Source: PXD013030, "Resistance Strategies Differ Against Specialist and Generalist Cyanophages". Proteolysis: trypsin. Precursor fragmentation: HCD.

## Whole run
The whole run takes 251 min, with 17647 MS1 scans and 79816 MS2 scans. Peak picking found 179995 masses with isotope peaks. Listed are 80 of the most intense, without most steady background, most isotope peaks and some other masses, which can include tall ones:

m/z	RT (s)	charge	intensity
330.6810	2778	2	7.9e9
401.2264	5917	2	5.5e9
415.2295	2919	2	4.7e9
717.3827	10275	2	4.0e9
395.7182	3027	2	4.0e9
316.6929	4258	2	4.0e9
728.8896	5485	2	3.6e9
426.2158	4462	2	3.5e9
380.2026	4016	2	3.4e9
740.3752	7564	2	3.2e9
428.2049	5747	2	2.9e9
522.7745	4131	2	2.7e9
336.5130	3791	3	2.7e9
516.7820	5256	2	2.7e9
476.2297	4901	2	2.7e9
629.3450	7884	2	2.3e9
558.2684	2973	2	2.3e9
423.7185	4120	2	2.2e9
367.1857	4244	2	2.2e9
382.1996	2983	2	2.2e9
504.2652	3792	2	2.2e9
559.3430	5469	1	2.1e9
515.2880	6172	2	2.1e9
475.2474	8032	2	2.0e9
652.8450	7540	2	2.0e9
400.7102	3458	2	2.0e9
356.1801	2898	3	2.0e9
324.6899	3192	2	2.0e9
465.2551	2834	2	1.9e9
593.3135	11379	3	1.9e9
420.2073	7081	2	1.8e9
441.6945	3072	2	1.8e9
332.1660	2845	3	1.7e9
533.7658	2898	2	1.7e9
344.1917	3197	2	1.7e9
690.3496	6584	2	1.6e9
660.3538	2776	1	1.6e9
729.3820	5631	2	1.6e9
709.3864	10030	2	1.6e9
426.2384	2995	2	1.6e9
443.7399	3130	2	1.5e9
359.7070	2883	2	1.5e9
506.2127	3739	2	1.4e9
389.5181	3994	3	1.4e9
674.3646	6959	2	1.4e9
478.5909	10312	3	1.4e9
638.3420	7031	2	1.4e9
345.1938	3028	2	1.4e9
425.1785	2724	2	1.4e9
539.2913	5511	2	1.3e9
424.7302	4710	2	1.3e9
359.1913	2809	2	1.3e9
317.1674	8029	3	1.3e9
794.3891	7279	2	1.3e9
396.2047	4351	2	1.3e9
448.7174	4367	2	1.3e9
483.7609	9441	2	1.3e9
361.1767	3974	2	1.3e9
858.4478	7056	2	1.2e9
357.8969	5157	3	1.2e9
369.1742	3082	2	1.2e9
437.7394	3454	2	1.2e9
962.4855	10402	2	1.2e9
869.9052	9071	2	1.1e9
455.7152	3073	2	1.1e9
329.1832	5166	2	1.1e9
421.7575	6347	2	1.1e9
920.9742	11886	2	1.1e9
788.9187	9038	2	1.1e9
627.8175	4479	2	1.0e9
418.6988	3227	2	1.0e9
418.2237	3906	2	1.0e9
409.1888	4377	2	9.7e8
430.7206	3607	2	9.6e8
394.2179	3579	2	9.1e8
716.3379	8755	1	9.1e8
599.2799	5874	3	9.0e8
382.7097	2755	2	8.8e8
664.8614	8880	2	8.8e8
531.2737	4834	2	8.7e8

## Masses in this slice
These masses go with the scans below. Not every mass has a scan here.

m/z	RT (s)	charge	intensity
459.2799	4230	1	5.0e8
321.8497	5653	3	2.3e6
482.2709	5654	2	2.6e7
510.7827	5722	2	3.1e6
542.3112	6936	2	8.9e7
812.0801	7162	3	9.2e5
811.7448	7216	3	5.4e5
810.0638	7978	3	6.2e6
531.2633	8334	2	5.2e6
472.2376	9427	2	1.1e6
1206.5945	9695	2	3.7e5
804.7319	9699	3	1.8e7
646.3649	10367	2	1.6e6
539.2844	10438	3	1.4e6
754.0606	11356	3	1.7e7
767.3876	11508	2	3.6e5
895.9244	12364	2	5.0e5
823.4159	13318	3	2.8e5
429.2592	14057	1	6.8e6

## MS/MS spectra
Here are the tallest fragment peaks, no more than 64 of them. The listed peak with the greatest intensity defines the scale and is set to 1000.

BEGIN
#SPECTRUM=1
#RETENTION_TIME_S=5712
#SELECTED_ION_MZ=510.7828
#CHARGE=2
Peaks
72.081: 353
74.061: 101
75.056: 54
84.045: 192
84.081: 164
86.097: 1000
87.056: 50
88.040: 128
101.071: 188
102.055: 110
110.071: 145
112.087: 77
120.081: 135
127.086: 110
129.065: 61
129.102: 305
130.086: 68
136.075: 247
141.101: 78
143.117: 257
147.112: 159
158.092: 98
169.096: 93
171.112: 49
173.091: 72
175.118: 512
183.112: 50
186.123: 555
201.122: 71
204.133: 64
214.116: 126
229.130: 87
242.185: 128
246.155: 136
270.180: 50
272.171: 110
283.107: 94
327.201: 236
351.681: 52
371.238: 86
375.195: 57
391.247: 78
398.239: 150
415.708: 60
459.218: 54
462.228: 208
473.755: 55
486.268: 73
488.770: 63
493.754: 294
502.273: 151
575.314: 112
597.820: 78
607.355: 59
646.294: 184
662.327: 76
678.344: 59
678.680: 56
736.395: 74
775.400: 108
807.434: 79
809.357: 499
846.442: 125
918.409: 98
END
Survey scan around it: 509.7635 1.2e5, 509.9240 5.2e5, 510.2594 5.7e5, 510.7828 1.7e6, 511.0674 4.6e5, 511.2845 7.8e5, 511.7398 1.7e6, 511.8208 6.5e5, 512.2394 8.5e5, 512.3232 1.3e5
Peak labels: 175.12 = y1+ | 246.16 = y2+ | 607.36 = y5+ | 736.40 = y6+ | 807.43 = y7+ | 662.33 = b5+ | 775.40 = b6+ | 846.44 = b7+ | 158.09 = y1-NH3+ | 229.13 = y2-NH3+ | 502.27 = prec-NH3++ | 74.06 = Imm-T | 84.05 = Imm-E-H2O | 86.10 = Imm-L/I | 102.06 = Imm-E | 112.09 = Imm-R-NH3 | 120.08 = Imm-F
Peptide: [+57.0215]-RAEFTLAR, 70%

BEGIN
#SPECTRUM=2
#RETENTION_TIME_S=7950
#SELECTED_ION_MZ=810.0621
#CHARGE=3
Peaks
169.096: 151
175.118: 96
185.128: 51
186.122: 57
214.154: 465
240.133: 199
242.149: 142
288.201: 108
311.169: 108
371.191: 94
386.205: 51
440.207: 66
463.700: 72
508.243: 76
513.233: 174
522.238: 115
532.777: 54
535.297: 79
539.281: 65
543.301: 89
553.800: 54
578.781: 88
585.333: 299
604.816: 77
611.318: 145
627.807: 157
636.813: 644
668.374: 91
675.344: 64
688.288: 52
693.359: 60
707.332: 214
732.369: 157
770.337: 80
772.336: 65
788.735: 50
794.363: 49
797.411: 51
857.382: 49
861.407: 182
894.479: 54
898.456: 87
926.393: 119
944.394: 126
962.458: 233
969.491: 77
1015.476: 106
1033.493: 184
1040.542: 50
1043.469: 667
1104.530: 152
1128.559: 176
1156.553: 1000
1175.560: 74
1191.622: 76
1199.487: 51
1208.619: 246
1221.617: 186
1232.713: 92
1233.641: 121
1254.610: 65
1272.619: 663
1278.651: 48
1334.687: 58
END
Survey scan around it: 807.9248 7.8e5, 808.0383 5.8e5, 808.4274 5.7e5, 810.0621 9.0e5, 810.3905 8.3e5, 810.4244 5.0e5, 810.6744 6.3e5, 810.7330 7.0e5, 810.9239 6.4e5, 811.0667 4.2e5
Peak labels: 175.12 = y1+ | 288.20 = y2+ | 585.33 = y5+ | 732.37 = y6+ | 861.41 = y7+ | 962.46 = y8+ | 1033.49 = y9+ | 1104.53 = y10+ | 1175.56 = y11+ | 1272.62 = y12+ | 636.81 = y12++ | 693.36 = y13++ | 770.34 = b7+ | 944.39 = b9+ | 1043.47 = b10+ | 522.24 = b10++ | 1156.55 = b11+ | 578.78 = b11++ | 797.41 = y7-CH4SO+ | 898.46 = y8-CH4SO+ | 969.49 = y9-CH4SO+ | 1015.48 = y9-H2O+ | 508.24 = y9-H2O++ | 1208.62 = y12-CH4SO+ | 1254.61 = y12-H2O+ | 604.82 = y12-CH4SO++ | 627.81 = y12-H2O++ | 926.39 = b9-H2O+ | 463.70 = b9-H2O++ | 513.23 = b10-H2O++ | 1128.56 = a11+ | 169.10 = internal PA | 240.13 = internal PAA | 311.17 = internal PAAA
Peptide: GERPQSDSSVIPAAATEM[+15.9949]PAELR, 99%

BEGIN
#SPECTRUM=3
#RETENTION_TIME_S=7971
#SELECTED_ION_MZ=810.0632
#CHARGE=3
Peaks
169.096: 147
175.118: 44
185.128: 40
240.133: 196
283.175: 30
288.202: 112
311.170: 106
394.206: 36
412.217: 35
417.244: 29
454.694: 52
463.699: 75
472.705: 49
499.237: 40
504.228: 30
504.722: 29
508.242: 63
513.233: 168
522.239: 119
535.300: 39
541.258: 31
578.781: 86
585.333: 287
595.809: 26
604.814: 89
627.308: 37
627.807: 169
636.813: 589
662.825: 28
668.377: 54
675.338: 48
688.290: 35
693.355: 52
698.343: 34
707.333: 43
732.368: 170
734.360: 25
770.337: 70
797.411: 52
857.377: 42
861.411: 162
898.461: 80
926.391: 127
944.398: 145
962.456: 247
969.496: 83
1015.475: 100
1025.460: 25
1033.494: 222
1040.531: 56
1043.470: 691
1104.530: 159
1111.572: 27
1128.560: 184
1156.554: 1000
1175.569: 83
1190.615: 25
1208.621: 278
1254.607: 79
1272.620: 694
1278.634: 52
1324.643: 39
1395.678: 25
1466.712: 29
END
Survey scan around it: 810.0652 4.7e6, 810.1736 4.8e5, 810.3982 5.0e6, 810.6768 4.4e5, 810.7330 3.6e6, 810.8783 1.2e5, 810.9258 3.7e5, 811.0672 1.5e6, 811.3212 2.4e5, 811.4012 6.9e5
The same precursor as scan 2 and at about the same time. Shared peaks include that scan's y7+, y8+, y9+, y10+, y11+, y12+, y12++ and y13++.
Peak labels: 175.12 = y1+ | 288.20 = y2+ | 417.24 = y3+ | 585.33 = y5+ | 732.37 = y6+ | 861.41 = y7+ | 962.46 = y8+ | 1033.49 = y9+ | 1104.53 = y10+ | 1175.57 = y11+ | 1272.62 = y12+ | 636.81 = y12++ | 693.36 = y13++ | 770.34 = b7+ | 857.38 = b8+ | 944.40 = b9+ | 472.71 = b9++ | 1043.47 = b10+ | 522.24 = b10++ | 1156.55 = b11+ | 578.78 = b11++ | 627.31 = b12++ | 1324.64 = b13+ | 662.83 = b13++ | 1395.68 = b14+ | 698.34 = b14++ | 1466.71 = b15+ | 797.41 = y7-CH4SO+ | 898.46 = y8-CH4SO+ | 969.50 = y9-CH4SO+ | 1015.48 = y9-H2O+ | 508.24 = y9-H2O++ | 1040.53 = y10-CH4SO+ | 1111.57 = y11-CH4SO+ | 1208.62 = y12-CH4SO+ | 1254.61 = y12-H2O+ | 604.81 = y12-CH4SO++ | 627.81 = y12-H2O++ | 926.39 = b9-H2O+ | 463.70 = b9-H2O++ | 1025.46 = b10-H2O+ | 513.23 = b10-H2O++ | 1128.56 = a11+ | 169.10 = internal PA | 240.13 = internal PAA | 311.17 = internal PAAA | 412.22 = internal PAAAT | 541.26 = internal PAAATE
Peptide: GERPQSDSSVIPAAATEM[+15.9949]PAELR, 99%

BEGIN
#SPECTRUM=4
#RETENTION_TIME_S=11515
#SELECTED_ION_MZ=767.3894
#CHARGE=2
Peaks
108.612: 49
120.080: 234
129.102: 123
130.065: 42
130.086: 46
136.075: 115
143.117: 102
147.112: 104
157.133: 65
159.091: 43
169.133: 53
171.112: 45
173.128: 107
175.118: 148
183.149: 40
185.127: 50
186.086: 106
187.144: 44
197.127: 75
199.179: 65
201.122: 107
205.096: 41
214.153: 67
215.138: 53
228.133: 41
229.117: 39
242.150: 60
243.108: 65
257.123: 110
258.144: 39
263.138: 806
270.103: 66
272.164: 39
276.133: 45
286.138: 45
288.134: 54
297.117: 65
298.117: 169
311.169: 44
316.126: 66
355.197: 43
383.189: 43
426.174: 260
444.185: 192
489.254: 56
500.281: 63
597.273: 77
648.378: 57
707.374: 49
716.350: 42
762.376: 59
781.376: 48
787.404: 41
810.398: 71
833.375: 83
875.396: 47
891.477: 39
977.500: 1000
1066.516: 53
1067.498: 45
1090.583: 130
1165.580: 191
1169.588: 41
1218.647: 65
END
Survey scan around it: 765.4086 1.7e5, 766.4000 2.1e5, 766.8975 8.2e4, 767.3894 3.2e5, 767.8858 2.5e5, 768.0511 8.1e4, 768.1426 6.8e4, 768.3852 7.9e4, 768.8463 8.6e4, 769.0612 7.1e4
Peak labels: 175.12 = y1+ | 781.38 = y6+ | 977.50 = y8+ | 489.25 = y8++ | 1090.58 = y9+ | 1218.65 = y10+ | 316.13 = b2+ | 444.19 = b3+ | 298.12 = b2-H2O+ | 426.17 = b3-H2O+ | 288.13 = a2+ | 311.17 = internal PVN | 136.08 = Imm-Y | 159.09 = Imm-W
Peptide: EWQIPVNIYESR, 90%

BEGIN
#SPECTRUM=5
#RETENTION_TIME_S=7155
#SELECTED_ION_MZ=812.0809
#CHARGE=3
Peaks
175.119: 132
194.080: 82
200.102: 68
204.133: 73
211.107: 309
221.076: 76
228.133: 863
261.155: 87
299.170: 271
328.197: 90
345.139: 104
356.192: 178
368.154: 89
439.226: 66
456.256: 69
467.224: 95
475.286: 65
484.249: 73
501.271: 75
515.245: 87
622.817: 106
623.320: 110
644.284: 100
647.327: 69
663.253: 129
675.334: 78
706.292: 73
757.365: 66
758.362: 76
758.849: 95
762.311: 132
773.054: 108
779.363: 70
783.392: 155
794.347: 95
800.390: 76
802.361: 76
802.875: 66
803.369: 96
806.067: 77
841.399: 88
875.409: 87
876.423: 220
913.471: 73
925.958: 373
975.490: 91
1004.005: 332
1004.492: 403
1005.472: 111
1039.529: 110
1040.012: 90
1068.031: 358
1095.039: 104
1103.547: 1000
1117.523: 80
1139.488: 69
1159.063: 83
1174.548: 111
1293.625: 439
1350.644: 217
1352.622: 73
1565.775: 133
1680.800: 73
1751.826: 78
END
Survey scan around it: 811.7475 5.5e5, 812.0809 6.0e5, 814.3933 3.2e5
Peak labels: 261.16 = y2+ | 475.29 = y4+ | 1293.63 = y11+ | 841.40 = y14++ | 1004.49 = y18++ | 1040.01 = y19++ | 228.13 = b2+ | 299.17 = b3+ | 356.19 = b4+ | 484.25 = b6+ | 439.23 = y7-H2O++ | 1095.04 = y21-H2O++ | 1159.06 = y22-H2O++ | 211.11 = b2-NH3+ | 467.22 = b6-NH3+ | 328.20 = a4+ | 456.26 = a6+ | 806.07 = prec-H2O+++ | 200.10 = internal AGA
Peptide: VQAGAGVVADSK[+58.0055]PTAEYQETLNK, 40%

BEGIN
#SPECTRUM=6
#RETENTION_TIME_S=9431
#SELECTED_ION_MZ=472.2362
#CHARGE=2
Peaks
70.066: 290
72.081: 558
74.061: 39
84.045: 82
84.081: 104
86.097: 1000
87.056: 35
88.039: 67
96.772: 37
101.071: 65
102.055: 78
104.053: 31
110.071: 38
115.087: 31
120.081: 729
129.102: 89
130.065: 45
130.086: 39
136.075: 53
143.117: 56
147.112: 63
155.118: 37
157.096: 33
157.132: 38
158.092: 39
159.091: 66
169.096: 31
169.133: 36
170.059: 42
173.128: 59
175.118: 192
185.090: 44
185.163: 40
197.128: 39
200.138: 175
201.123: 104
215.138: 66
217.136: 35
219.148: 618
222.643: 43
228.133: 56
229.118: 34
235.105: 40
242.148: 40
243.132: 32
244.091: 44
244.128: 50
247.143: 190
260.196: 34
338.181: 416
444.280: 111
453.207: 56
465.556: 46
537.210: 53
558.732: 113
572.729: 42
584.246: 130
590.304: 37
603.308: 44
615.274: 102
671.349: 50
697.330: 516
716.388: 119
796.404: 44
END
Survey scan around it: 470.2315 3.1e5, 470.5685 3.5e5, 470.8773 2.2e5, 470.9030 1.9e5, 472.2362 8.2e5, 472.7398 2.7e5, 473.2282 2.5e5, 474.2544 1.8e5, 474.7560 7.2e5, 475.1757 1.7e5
Peak labels: 175.12 = y1+ | 338.18 = y2+ | 453.21 = y3+ | 584.25 = y4+ | 697.33 = y5+ | 796.40 = y6+ | 247.14 = b2+ | 158.09 = y1-NH3+ | 219.15 = a2+ | 72.08 = Imm-V | 86.10 = Imm-L/I | 88.04 = Imm-D | 104.05 = Imm-M | 120.08 = Imm-F | 136.08 = Imm-Y
Peptide: FVLMDYR, 99%

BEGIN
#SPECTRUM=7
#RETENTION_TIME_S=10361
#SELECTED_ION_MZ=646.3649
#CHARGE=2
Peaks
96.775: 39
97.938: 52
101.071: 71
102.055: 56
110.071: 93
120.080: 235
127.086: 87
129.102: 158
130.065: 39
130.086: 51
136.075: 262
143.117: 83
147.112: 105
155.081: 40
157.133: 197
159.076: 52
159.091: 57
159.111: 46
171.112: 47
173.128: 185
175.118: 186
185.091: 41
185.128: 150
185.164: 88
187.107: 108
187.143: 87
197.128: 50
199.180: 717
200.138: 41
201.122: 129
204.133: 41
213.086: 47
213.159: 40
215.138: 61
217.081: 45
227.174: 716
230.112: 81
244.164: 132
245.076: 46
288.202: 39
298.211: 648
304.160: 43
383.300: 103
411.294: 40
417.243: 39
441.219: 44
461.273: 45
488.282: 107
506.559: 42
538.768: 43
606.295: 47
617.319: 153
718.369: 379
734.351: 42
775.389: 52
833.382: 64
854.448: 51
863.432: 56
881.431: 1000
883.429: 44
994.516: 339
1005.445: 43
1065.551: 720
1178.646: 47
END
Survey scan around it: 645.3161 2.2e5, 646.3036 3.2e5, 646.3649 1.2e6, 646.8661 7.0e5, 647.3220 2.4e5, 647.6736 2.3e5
Peak labels: 175.12 = y1+ | 304.16 = y2+ | 417.24 = y3+ | 488.28 = y4+ | 617.32 = y5+ | 718.37 = y6+ | 881.43 = y7+ | 441.22 = y7++ | 994.52 = y8+ | 1065.55 = y9+ | 1178.65 = y10+ | 227.17 = b2+ | 298.21 = b3+ | 411.29 = b4+ | 199.18 = a2+ | 383.30 = a4+ | 157.13 = internal LA-CO | 185.13 = internal LA | 461.27 = internal LAIY | 102.06 = Imm-E | 136.08 = Imm-Y
Peptide: LLAIYTEAIER, 99%

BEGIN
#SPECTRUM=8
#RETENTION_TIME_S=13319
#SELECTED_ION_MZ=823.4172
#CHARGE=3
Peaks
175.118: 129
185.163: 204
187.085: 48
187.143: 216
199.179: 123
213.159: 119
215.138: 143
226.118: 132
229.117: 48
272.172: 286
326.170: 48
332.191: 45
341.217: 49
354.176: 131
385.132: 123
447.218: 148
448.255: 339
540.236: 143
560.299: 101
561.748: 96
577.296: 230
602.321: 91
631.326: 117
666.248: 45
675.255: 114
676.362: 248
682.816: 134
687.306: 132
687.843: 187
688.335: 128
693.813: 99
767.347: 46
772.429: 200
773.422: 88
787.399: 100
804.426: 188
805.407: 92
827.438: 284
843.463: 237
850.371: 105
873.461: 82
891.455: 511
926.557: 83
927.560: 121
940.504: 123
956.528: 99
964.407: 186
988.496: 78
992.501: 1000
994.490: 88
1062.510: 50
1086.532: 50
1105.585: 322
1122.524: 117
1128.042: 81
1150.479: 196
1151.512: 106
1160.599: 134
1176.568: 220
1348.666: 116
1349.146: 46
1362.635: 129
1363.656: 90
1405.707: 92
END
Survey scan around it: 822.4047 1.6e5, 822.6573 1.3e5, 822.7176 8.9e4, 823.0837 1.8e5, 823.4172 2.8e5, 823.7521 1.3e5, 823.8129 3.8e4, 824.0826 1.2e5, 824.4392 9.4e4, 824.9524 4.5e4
Peak labels: 448.26 = y4+ | 577.30 = y5+ | 676.36 = y6+ | 804.43 = y7+ | 891.46 = y8+ | 992.50 = y9+ | 1105.59 = y10+ | 1348.67 = y12+ | 1405.71 = y13+ | 1128.04 = y20++ | 213.16 = b2+ | 1062.51 = b9+ | 1176.57 = b11+ | 1362.64 = b12+ | 787.40 = y7-NH3+ | 185.16 = a2+ | 187.14 = internal IT-CO | 215.14 = internal IT | 226.12 = internal PQ | 229.12 = internal VE | 354.18 = internal PQQ | 540.24 = internal PQQGE | 687.31 = internal PQQGEF
Peptide: VIPQQGEFYGGWITSQVEGPFK via the M+1 peak, 99%

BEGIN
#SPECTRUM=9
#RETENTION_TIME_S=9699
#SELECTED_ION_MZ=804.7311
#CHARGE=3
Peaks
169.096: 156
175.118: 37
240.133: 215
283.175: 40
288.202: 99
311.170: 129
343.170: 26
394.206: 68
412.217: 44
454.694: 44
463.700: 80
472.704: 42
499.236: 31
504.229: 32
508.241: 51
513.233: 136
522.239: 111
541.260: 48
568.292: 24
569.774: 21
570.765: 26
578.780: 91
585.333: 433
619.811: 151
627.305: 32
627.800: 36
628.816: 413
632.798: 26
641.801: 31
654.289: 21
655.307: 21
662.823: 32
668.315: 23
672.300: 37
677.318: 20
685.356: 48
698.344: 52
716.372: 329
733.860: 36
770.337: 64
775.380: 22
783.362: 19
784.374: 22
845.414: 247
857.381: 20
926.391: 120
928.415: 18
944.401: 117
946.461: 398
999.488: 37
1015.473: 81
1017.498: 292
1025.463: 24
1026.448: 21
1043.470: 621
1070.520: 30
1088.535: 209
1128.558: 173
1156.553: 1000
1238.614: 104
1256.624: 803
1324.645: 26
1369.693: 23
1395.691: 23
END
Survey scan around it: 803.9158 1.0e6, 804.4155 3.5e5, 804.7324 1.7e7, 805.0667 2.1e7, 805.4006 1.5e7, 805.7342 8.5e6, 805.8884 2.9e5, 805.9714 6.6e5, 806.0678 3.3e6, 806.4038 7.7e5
Relative to scan 2, the neutral mass is about 15.99 Da lighter. Recurring here: that scan's b9+, b10+, b10++, b11+, b11++, y1+, y2+ and y5+. Moved by the same mass: scan 2's y6+ to 716.37, y7+ to 845.41, y8+ to 946.46, y9+ to 1017.50, y10+ to 1088.54.
Peak labels: 175.12 = y1+ | 288.20 = y2+ | 585.33 = y5+ | 716.37 = y6+ | 845.41 = y7+ | 946.46 = y8+ | 1017.50 = y9+ | 1088.54 = y10+ | 1256.62 = y12+ | 628.82 = y12++ | 685.36 = y13++ | 343.17 = b3+ | 655.31 = b6+ | 770.34 = b7+ | 944.40 = b9+ | 472.70 = b9++ | 1043.47 = b10+ | 522.24 = b10++ | 1156.55 = b11+ | 578.78 = b11++ | 627.31 = b12++ | 1324.65 = b13+ | 662.82 = b13++ | 1395.69 = b14+ | 698.34 = b14++ | 733.86 = b15++ | 999.49 = y9-H2O+ | 1070.52 = y10-H2O+ | 1238.61 = y12-H2O+ | 619.81 = y12-H2O++ | 926.39 = b9-H2O+ | 463.70 = b9-H2O++ | 1025.46 = b10-H2O+ | 1026.45 = b10-NH3+ | 513.23 = b10-H2O++ | 569.77 = b11-H2O++ | 775.38 = b16-H2O++ | 1015.47 = a10+ | 1128.56 = a11+ | 169.10 = internal PA | 240.13 = internal PAA | 311.17 = internal PAAA | 412.22 = internal PAAAT | 541.26 = internal PAAATE
Peptide: GERPQSDSSVIPAAATEMPAELR, 99%

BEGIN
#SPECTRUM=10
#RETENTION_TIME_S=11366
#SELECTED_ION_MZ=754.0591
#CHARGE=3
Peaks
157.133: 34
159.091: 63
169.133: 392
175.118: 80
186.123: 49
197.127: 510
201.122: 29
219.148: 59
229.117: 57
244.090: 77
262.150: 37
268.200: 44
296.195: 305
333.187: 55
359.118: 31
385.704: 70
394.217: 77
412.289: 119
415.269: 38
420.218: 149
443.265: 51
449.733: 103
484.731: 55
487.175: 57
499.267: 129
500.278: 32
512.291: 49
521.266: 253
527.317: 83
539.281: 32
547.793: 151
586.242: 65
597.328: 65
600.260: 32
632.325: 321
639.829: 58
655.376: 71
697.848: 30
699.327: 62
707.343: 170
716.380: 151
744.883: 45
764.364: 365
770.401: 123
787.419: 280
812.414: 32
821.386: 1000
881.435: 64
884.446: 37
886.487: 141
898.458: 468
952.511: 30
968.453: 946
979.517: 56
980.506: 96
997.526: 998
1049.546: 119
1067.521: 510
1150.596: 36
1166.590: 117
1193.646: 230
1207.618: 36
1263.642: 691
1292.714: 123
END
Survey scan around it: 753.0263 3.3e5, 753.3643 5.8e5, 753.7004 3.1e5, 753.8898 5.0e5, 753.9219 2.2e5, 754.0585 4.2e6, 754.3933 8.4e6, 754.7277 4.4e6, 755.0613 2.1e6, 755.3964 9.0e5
Peak labels: 175.12 = y1+ | 262.15 = y2+ | 333.19 = y3+ | 420.22 = y4+ | 521.27 = y5+ | 707.34 = y6+ | 764.36 = y7+ | 821.39 = y8+ | 968.45 = y9+ | 484.73 = y9++ | 1067.52 = y10+ | 1166.59 = y11+ | 1263.64 = y12+ | 632.33 = y12++ | 412.29 = b3+ | 527.32 = b4+ | 655.38 = b5+ | 770.40 = b6+ | 385.70 = b6++ | 898.46 = b7+ | 449.73 = b7++ | 997.53 = b8+ | 499.27 = b8++ | 547.79 = b9++ | 1193.65 = b10+ | 597.33 = b10++ | 1292.71 = b11+ | 881.44 = b7-NH3+ | 979.52 = b8-H2O+ | 980.51 = b8-NH3+ | 539.28 = b9-NH3++ | 169.13 = internal VP-CO | 197.13 = internal VP | 201.12 = internal ID-CO | 229.12 = internal ID | 244.09 = internal DQ | 296.20 = internal VPV | 359.12 = internal DQD | 443.27 = internal PVVF | 487.18 = internal DQDQ | 159.09 = Imm-W
Peptide: K[+57.0215]LIDQDQVPVVFGGWTSASR, 60%; alternatively [+57.0215]-KLIDQDQVPVVFGGWTSASR, 30%
The site of the modification is ambiguous.

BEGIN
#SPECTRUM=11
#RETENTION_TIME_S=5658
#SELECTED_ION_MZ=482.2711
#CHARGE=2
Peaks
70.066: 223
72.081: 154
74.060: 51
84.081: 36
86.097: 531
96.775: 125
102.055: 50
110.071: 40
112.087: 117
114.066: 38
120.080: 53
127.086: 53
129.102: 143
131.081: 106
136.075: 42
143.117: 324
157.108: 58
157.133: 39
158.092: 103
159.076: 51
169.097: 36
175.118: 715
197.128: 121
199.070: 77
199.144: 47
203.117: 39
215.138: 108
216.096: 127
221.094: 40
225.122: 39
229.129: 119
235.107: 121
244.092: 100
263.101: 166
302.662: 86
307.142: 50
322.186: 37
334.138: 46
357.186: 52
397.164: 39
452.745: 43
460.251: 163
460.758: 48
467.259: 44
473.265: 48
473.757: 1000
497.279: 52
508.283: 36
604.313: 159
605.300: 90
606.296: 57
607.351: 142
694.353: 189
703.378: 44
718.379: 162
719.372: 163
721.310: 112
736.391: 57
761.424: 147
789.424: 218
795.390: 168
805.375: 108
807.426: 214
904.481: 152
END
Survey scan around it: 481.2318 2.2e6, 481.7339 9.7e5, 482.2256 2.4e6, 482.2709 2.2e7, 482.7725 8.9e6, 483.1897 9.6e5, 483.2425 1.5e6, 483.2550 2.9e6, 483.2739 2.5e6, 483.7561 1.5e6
Peak labels: 175.12 = y1+ | 607.35 = y5+ | 736.39 = y6+ | 807.43 = y7+ | 357.19 = b3+ | 605.30 = b5+ | 718.38 = b6+ | 789.42 = b7+ | 157.11 = y1-H2O+ | 158.09 = y1-NH3+ | 229.13 = y2-NH3+ | 719.37 = y6-NH3+ | 761.42 = a7+ | 473.27 = prec-H2O++ | 473.76 = prec-NH3++ | 197.13 = internal TL-H2O | 215.14 = internal TL | 74.06 = Imm-T | 86.10 = Imm-L/I | 102.06 = Imm-E | 112.09 = Imm-R-NH3 | 120.08 = Imm-F
Peptide: RAEFTLAR, 99%

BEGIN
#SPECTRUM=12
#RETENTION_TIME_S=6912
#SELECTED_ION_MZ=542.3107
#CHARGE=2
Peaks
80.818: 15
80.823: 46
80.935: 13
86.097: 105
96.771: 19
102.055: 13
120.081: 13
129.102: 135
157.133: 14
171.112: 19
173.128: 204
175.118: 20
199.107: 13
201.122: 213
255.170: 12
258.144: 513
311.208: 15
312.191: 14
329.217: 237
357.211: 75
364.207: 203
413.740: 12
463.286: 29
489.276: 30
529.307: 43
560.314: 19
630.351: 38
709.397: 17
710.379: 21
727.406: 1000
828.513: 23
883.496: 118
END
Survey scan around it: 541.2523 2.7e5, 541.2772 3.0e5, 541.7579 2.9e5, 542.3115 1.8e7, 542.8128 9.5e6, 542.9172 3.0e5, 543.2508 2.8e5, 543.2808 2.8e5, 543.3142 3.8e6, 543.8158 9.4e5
Peak labels: 175.12 = y1+ | 529.31 = y5+ | 630.35 = y6+ | 727.41 = y7+ | 364.21 = y7++ | 413.74 = y8++ | 883.50 = y9+ | 201.12 = b2+ | 258.14 = b3+ | 357.21 = b4+ | 710.38 = y7-NH3+ | 173.13 = a2+ | 329.22 = a4+ | 171.11 = internal LG | 199.11 = internal PT | 86.10 = Imm-L/I
Peptide: SLGVPTGPTVR, 99%

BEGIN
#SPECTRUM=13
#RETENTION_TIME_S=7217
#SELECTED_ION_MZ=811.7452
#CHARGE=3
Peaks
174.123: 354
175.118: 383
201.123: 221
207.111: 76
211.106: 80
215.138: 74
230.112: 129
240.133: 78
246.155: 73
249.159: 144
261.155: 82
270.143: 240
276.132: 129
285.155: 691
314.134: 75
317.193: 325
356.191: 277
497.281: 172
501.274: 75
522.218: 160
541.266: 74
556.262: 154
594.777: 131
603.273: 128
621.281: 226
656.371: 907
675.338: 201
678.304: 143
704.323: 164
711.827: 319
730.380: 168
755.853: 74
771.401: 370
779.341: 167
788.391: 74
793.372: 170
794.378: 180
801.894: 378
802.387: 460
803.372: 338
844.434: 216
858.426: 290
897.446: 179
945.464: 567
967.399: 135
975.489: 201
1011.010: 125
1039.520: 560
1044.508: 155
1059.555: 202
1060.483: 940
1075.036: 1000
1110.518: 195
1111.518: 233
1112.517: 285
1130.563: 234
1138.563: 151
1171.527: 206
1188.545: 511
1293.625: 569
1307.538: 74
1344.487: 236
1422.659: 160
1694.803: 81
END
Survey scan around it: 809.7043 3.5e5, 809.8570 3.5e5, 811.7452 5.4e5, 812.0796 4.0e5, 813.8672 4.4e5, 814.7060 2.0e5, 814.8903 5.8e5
Peak labels: 261.16 = y2+ | 1293.63 = y11+ | 1694.80 = y15+ | 897.45 = y16++ | 975.49 = y18++ | 1011.01 = y19++ | 1039.52 = y20++ | 1075.04 = y21++ | 285.16 = b2+ | 356.19 = b3+ | 541.27 = b6+ | 1130.56 = y22-NH3++ | 270.14 = internal PTA | 522.22 = internal YQET
Peptide: [+57.0215]-VQAGAGVVADSKPTAEYQETLNK, 30%

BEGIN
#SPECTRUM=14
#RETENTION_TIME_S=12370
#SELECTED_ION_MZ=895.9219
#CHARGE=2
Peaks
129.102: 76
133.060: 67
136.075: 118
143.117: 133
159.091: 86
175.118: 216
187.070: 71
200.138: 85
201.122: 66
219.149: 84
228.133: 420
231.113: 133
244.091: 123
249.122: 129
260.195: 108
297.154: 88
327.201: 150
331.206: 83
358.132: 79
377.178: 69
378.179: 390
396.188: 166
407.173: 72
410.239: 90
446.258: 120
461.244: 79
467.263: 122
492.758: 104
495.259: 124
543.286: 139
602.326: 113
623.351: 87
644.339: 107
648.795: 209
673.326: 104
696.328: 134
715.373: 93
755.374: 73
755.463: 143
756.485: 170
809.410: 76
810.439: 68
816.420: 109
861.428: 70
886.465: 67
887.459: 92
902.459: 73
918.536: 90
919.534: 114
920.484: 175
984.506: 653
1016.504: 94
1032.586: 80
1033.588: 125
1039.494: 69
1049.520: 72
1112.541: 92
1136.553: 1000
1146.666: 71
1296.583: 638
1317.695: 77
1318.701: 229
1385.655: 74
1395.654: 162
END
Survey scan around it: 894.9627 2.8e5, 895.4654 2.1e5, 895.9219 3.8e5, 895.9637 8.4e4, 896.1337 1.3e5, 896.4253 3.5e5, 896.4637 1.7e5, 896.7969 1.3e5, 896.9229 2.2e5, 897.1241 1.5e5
Peak labels: 175.12 = y1+ | 377.18 = y3+ | 696.33 = y6+ | 809.41 = y7+ | 1039.49 = y9+ | 1136.55 = y10+ | 1296.58 = y11+ | 648.80 = y11++ | 1395.65 = y12+ | 249.12 = b2+ | 396.19 = b3+ | 495.26 = b4+ | 231.11 = b2-H2O+ | 378.18 = b3-H2O+ | 467.26 = a4+ | 407.17 = internal FVC[+57.0215]
Peptide: FTFVC[+57.0215]PTEITAFSDR, 99%

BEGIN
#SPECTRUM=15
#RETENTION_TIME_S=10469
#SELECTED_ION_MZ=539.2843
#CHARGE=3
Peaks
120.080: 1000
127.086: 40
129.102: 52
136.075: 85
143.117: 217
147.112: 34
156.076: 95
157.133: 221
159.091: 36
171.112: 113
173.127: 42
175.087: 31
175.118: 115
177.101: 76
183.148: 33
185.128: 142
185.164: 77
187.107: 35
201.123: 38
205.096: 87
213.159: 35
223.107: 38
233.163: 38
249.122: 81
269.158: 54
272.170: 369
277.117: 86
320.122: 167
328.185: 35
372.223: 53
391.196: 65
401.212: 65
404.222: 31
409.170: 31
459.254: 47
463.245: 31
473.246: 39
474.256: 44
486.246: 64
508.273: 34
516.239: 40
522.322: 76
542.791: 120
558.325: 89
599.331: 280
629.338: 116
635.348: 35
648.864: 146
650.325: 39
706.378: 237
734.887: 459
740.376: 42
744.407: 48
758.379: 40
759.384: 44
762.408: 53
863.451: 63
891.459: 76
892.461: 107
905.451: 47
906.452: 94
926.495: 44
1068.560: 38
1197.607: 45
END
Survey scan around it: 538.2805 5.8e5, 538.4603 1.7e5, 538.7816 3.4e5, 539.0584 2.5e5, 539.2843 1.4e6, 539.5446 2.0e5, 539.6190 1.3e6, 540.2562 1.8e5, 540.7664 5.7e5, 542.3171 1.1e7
Peak labels: 175.12 = y1+ | 272.17 = y2+ | 401.21 = y3+ | 516.24 = y4+ | 486.25 = y8++ | 542.79 = y9++ | 599.33 = y10++ | 648.86 = y11++ | 706.38 = y12++ | 734.89 = y13++ | 205.10 = b2+ | 320.12 = b3+ | 177.10 = a2+ | 157.13 = internal IA-CO | 185.13 = internal IA | 185.16 = internal VL-CO | 213.16 = internal VL | 328.19 = internal DVL | 120.08 = Imm-F
Peptide: FGDVLIAIRDDEPR, 99%

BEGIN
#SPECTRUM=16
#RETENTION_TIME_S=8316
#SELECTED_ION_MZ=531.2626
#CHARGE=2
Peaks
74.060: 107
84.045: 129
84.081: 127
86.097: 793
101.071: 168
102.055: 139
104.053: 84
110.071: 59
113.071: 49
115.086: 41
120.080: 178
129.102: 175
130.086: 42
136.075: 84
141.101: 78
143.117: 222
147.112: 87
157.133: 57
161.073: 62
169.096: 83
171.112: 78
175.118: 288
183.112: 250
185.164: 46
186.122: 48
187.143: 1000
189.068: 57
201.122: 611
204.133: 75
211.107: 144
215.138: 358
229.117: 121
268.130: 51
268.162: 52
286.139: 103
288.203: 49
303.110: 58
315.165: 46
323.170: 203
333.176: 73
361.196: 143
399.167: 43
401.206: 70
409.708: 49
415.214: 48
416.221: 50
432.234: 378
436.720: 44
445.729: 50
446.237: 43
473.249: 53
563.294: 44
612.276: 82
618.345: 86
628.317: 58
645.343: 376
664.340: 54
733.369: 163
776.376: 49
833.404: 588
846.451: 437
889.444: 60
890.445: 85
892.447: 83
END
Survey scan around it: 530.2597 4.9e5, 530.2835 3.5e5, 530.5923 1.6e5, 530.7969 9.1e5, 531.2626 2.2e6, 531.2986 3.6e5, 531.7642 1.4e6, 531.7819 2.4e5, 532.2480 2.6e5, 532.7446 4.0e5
Peak labels: 175.12 = y1+ | 361.20 = y2+ | 432.23 = y3+ | 645.34 = y5+ | 776.38 = y6+ | 833.40 = y7+ | 229.12 = b2+ | 286.14 = b3+ | 628.32 = y5-NH3+ | 211.11 = b2-H2O+ | 268.13 = b3-H2O+ | 399.17 = b4-H2O+ | 612.28 = b6-H2O+ | 102.06 = a1+ | 201.12 = a2+ | 303.11 = internal GMN | 84.05 = Imm-E-H2O | 104.05 = Imm-M
Peptide: EVGMNVAWR, 99%

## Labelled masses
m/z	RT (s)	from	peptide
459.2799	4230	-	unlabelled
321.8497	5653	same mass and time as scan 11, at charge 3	RAEFTLAR
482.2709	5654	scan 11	RAEFTLAR
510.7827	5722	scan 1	[+57.0215]-RAEFTLAR (uncertain)
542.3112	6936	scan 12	SLGVPTGPTVR
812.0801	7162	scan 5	VQAGAGVVADSK[+58.0055]PTAEYQETLNK (only a guess)
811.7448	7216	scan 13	[+57.0215]-VQAGAGVVADSKPTAEYQETLNK (only a guess)
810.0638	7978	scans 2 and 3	GERPQSDSSVIPAAATEM[+15.9949]PAELR
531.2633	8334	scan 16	EVGMNVAWR
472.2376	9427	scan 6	FVLMDYR
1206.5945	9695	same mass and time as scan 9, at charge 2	GERPQSDSSVIPAAATEMPAELR
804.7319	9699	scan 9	GERPQSDSSVIPAAATEMPAELR
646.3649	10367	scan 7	LLAIYTEAIER
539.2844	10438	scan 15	FGDVLIAIRDDEPR
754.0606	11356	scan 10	K[+57.0215]LIDQDQVPVVFGGWTSASR (site uncertain)
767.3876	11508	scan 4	EWQIPVNIYESR
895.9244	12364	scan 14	FTFVC[+57.0215]PTEITAFSDR
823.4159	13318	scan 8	VIPQQGEFYGGWITSQVEGPFK via the M+1 peak
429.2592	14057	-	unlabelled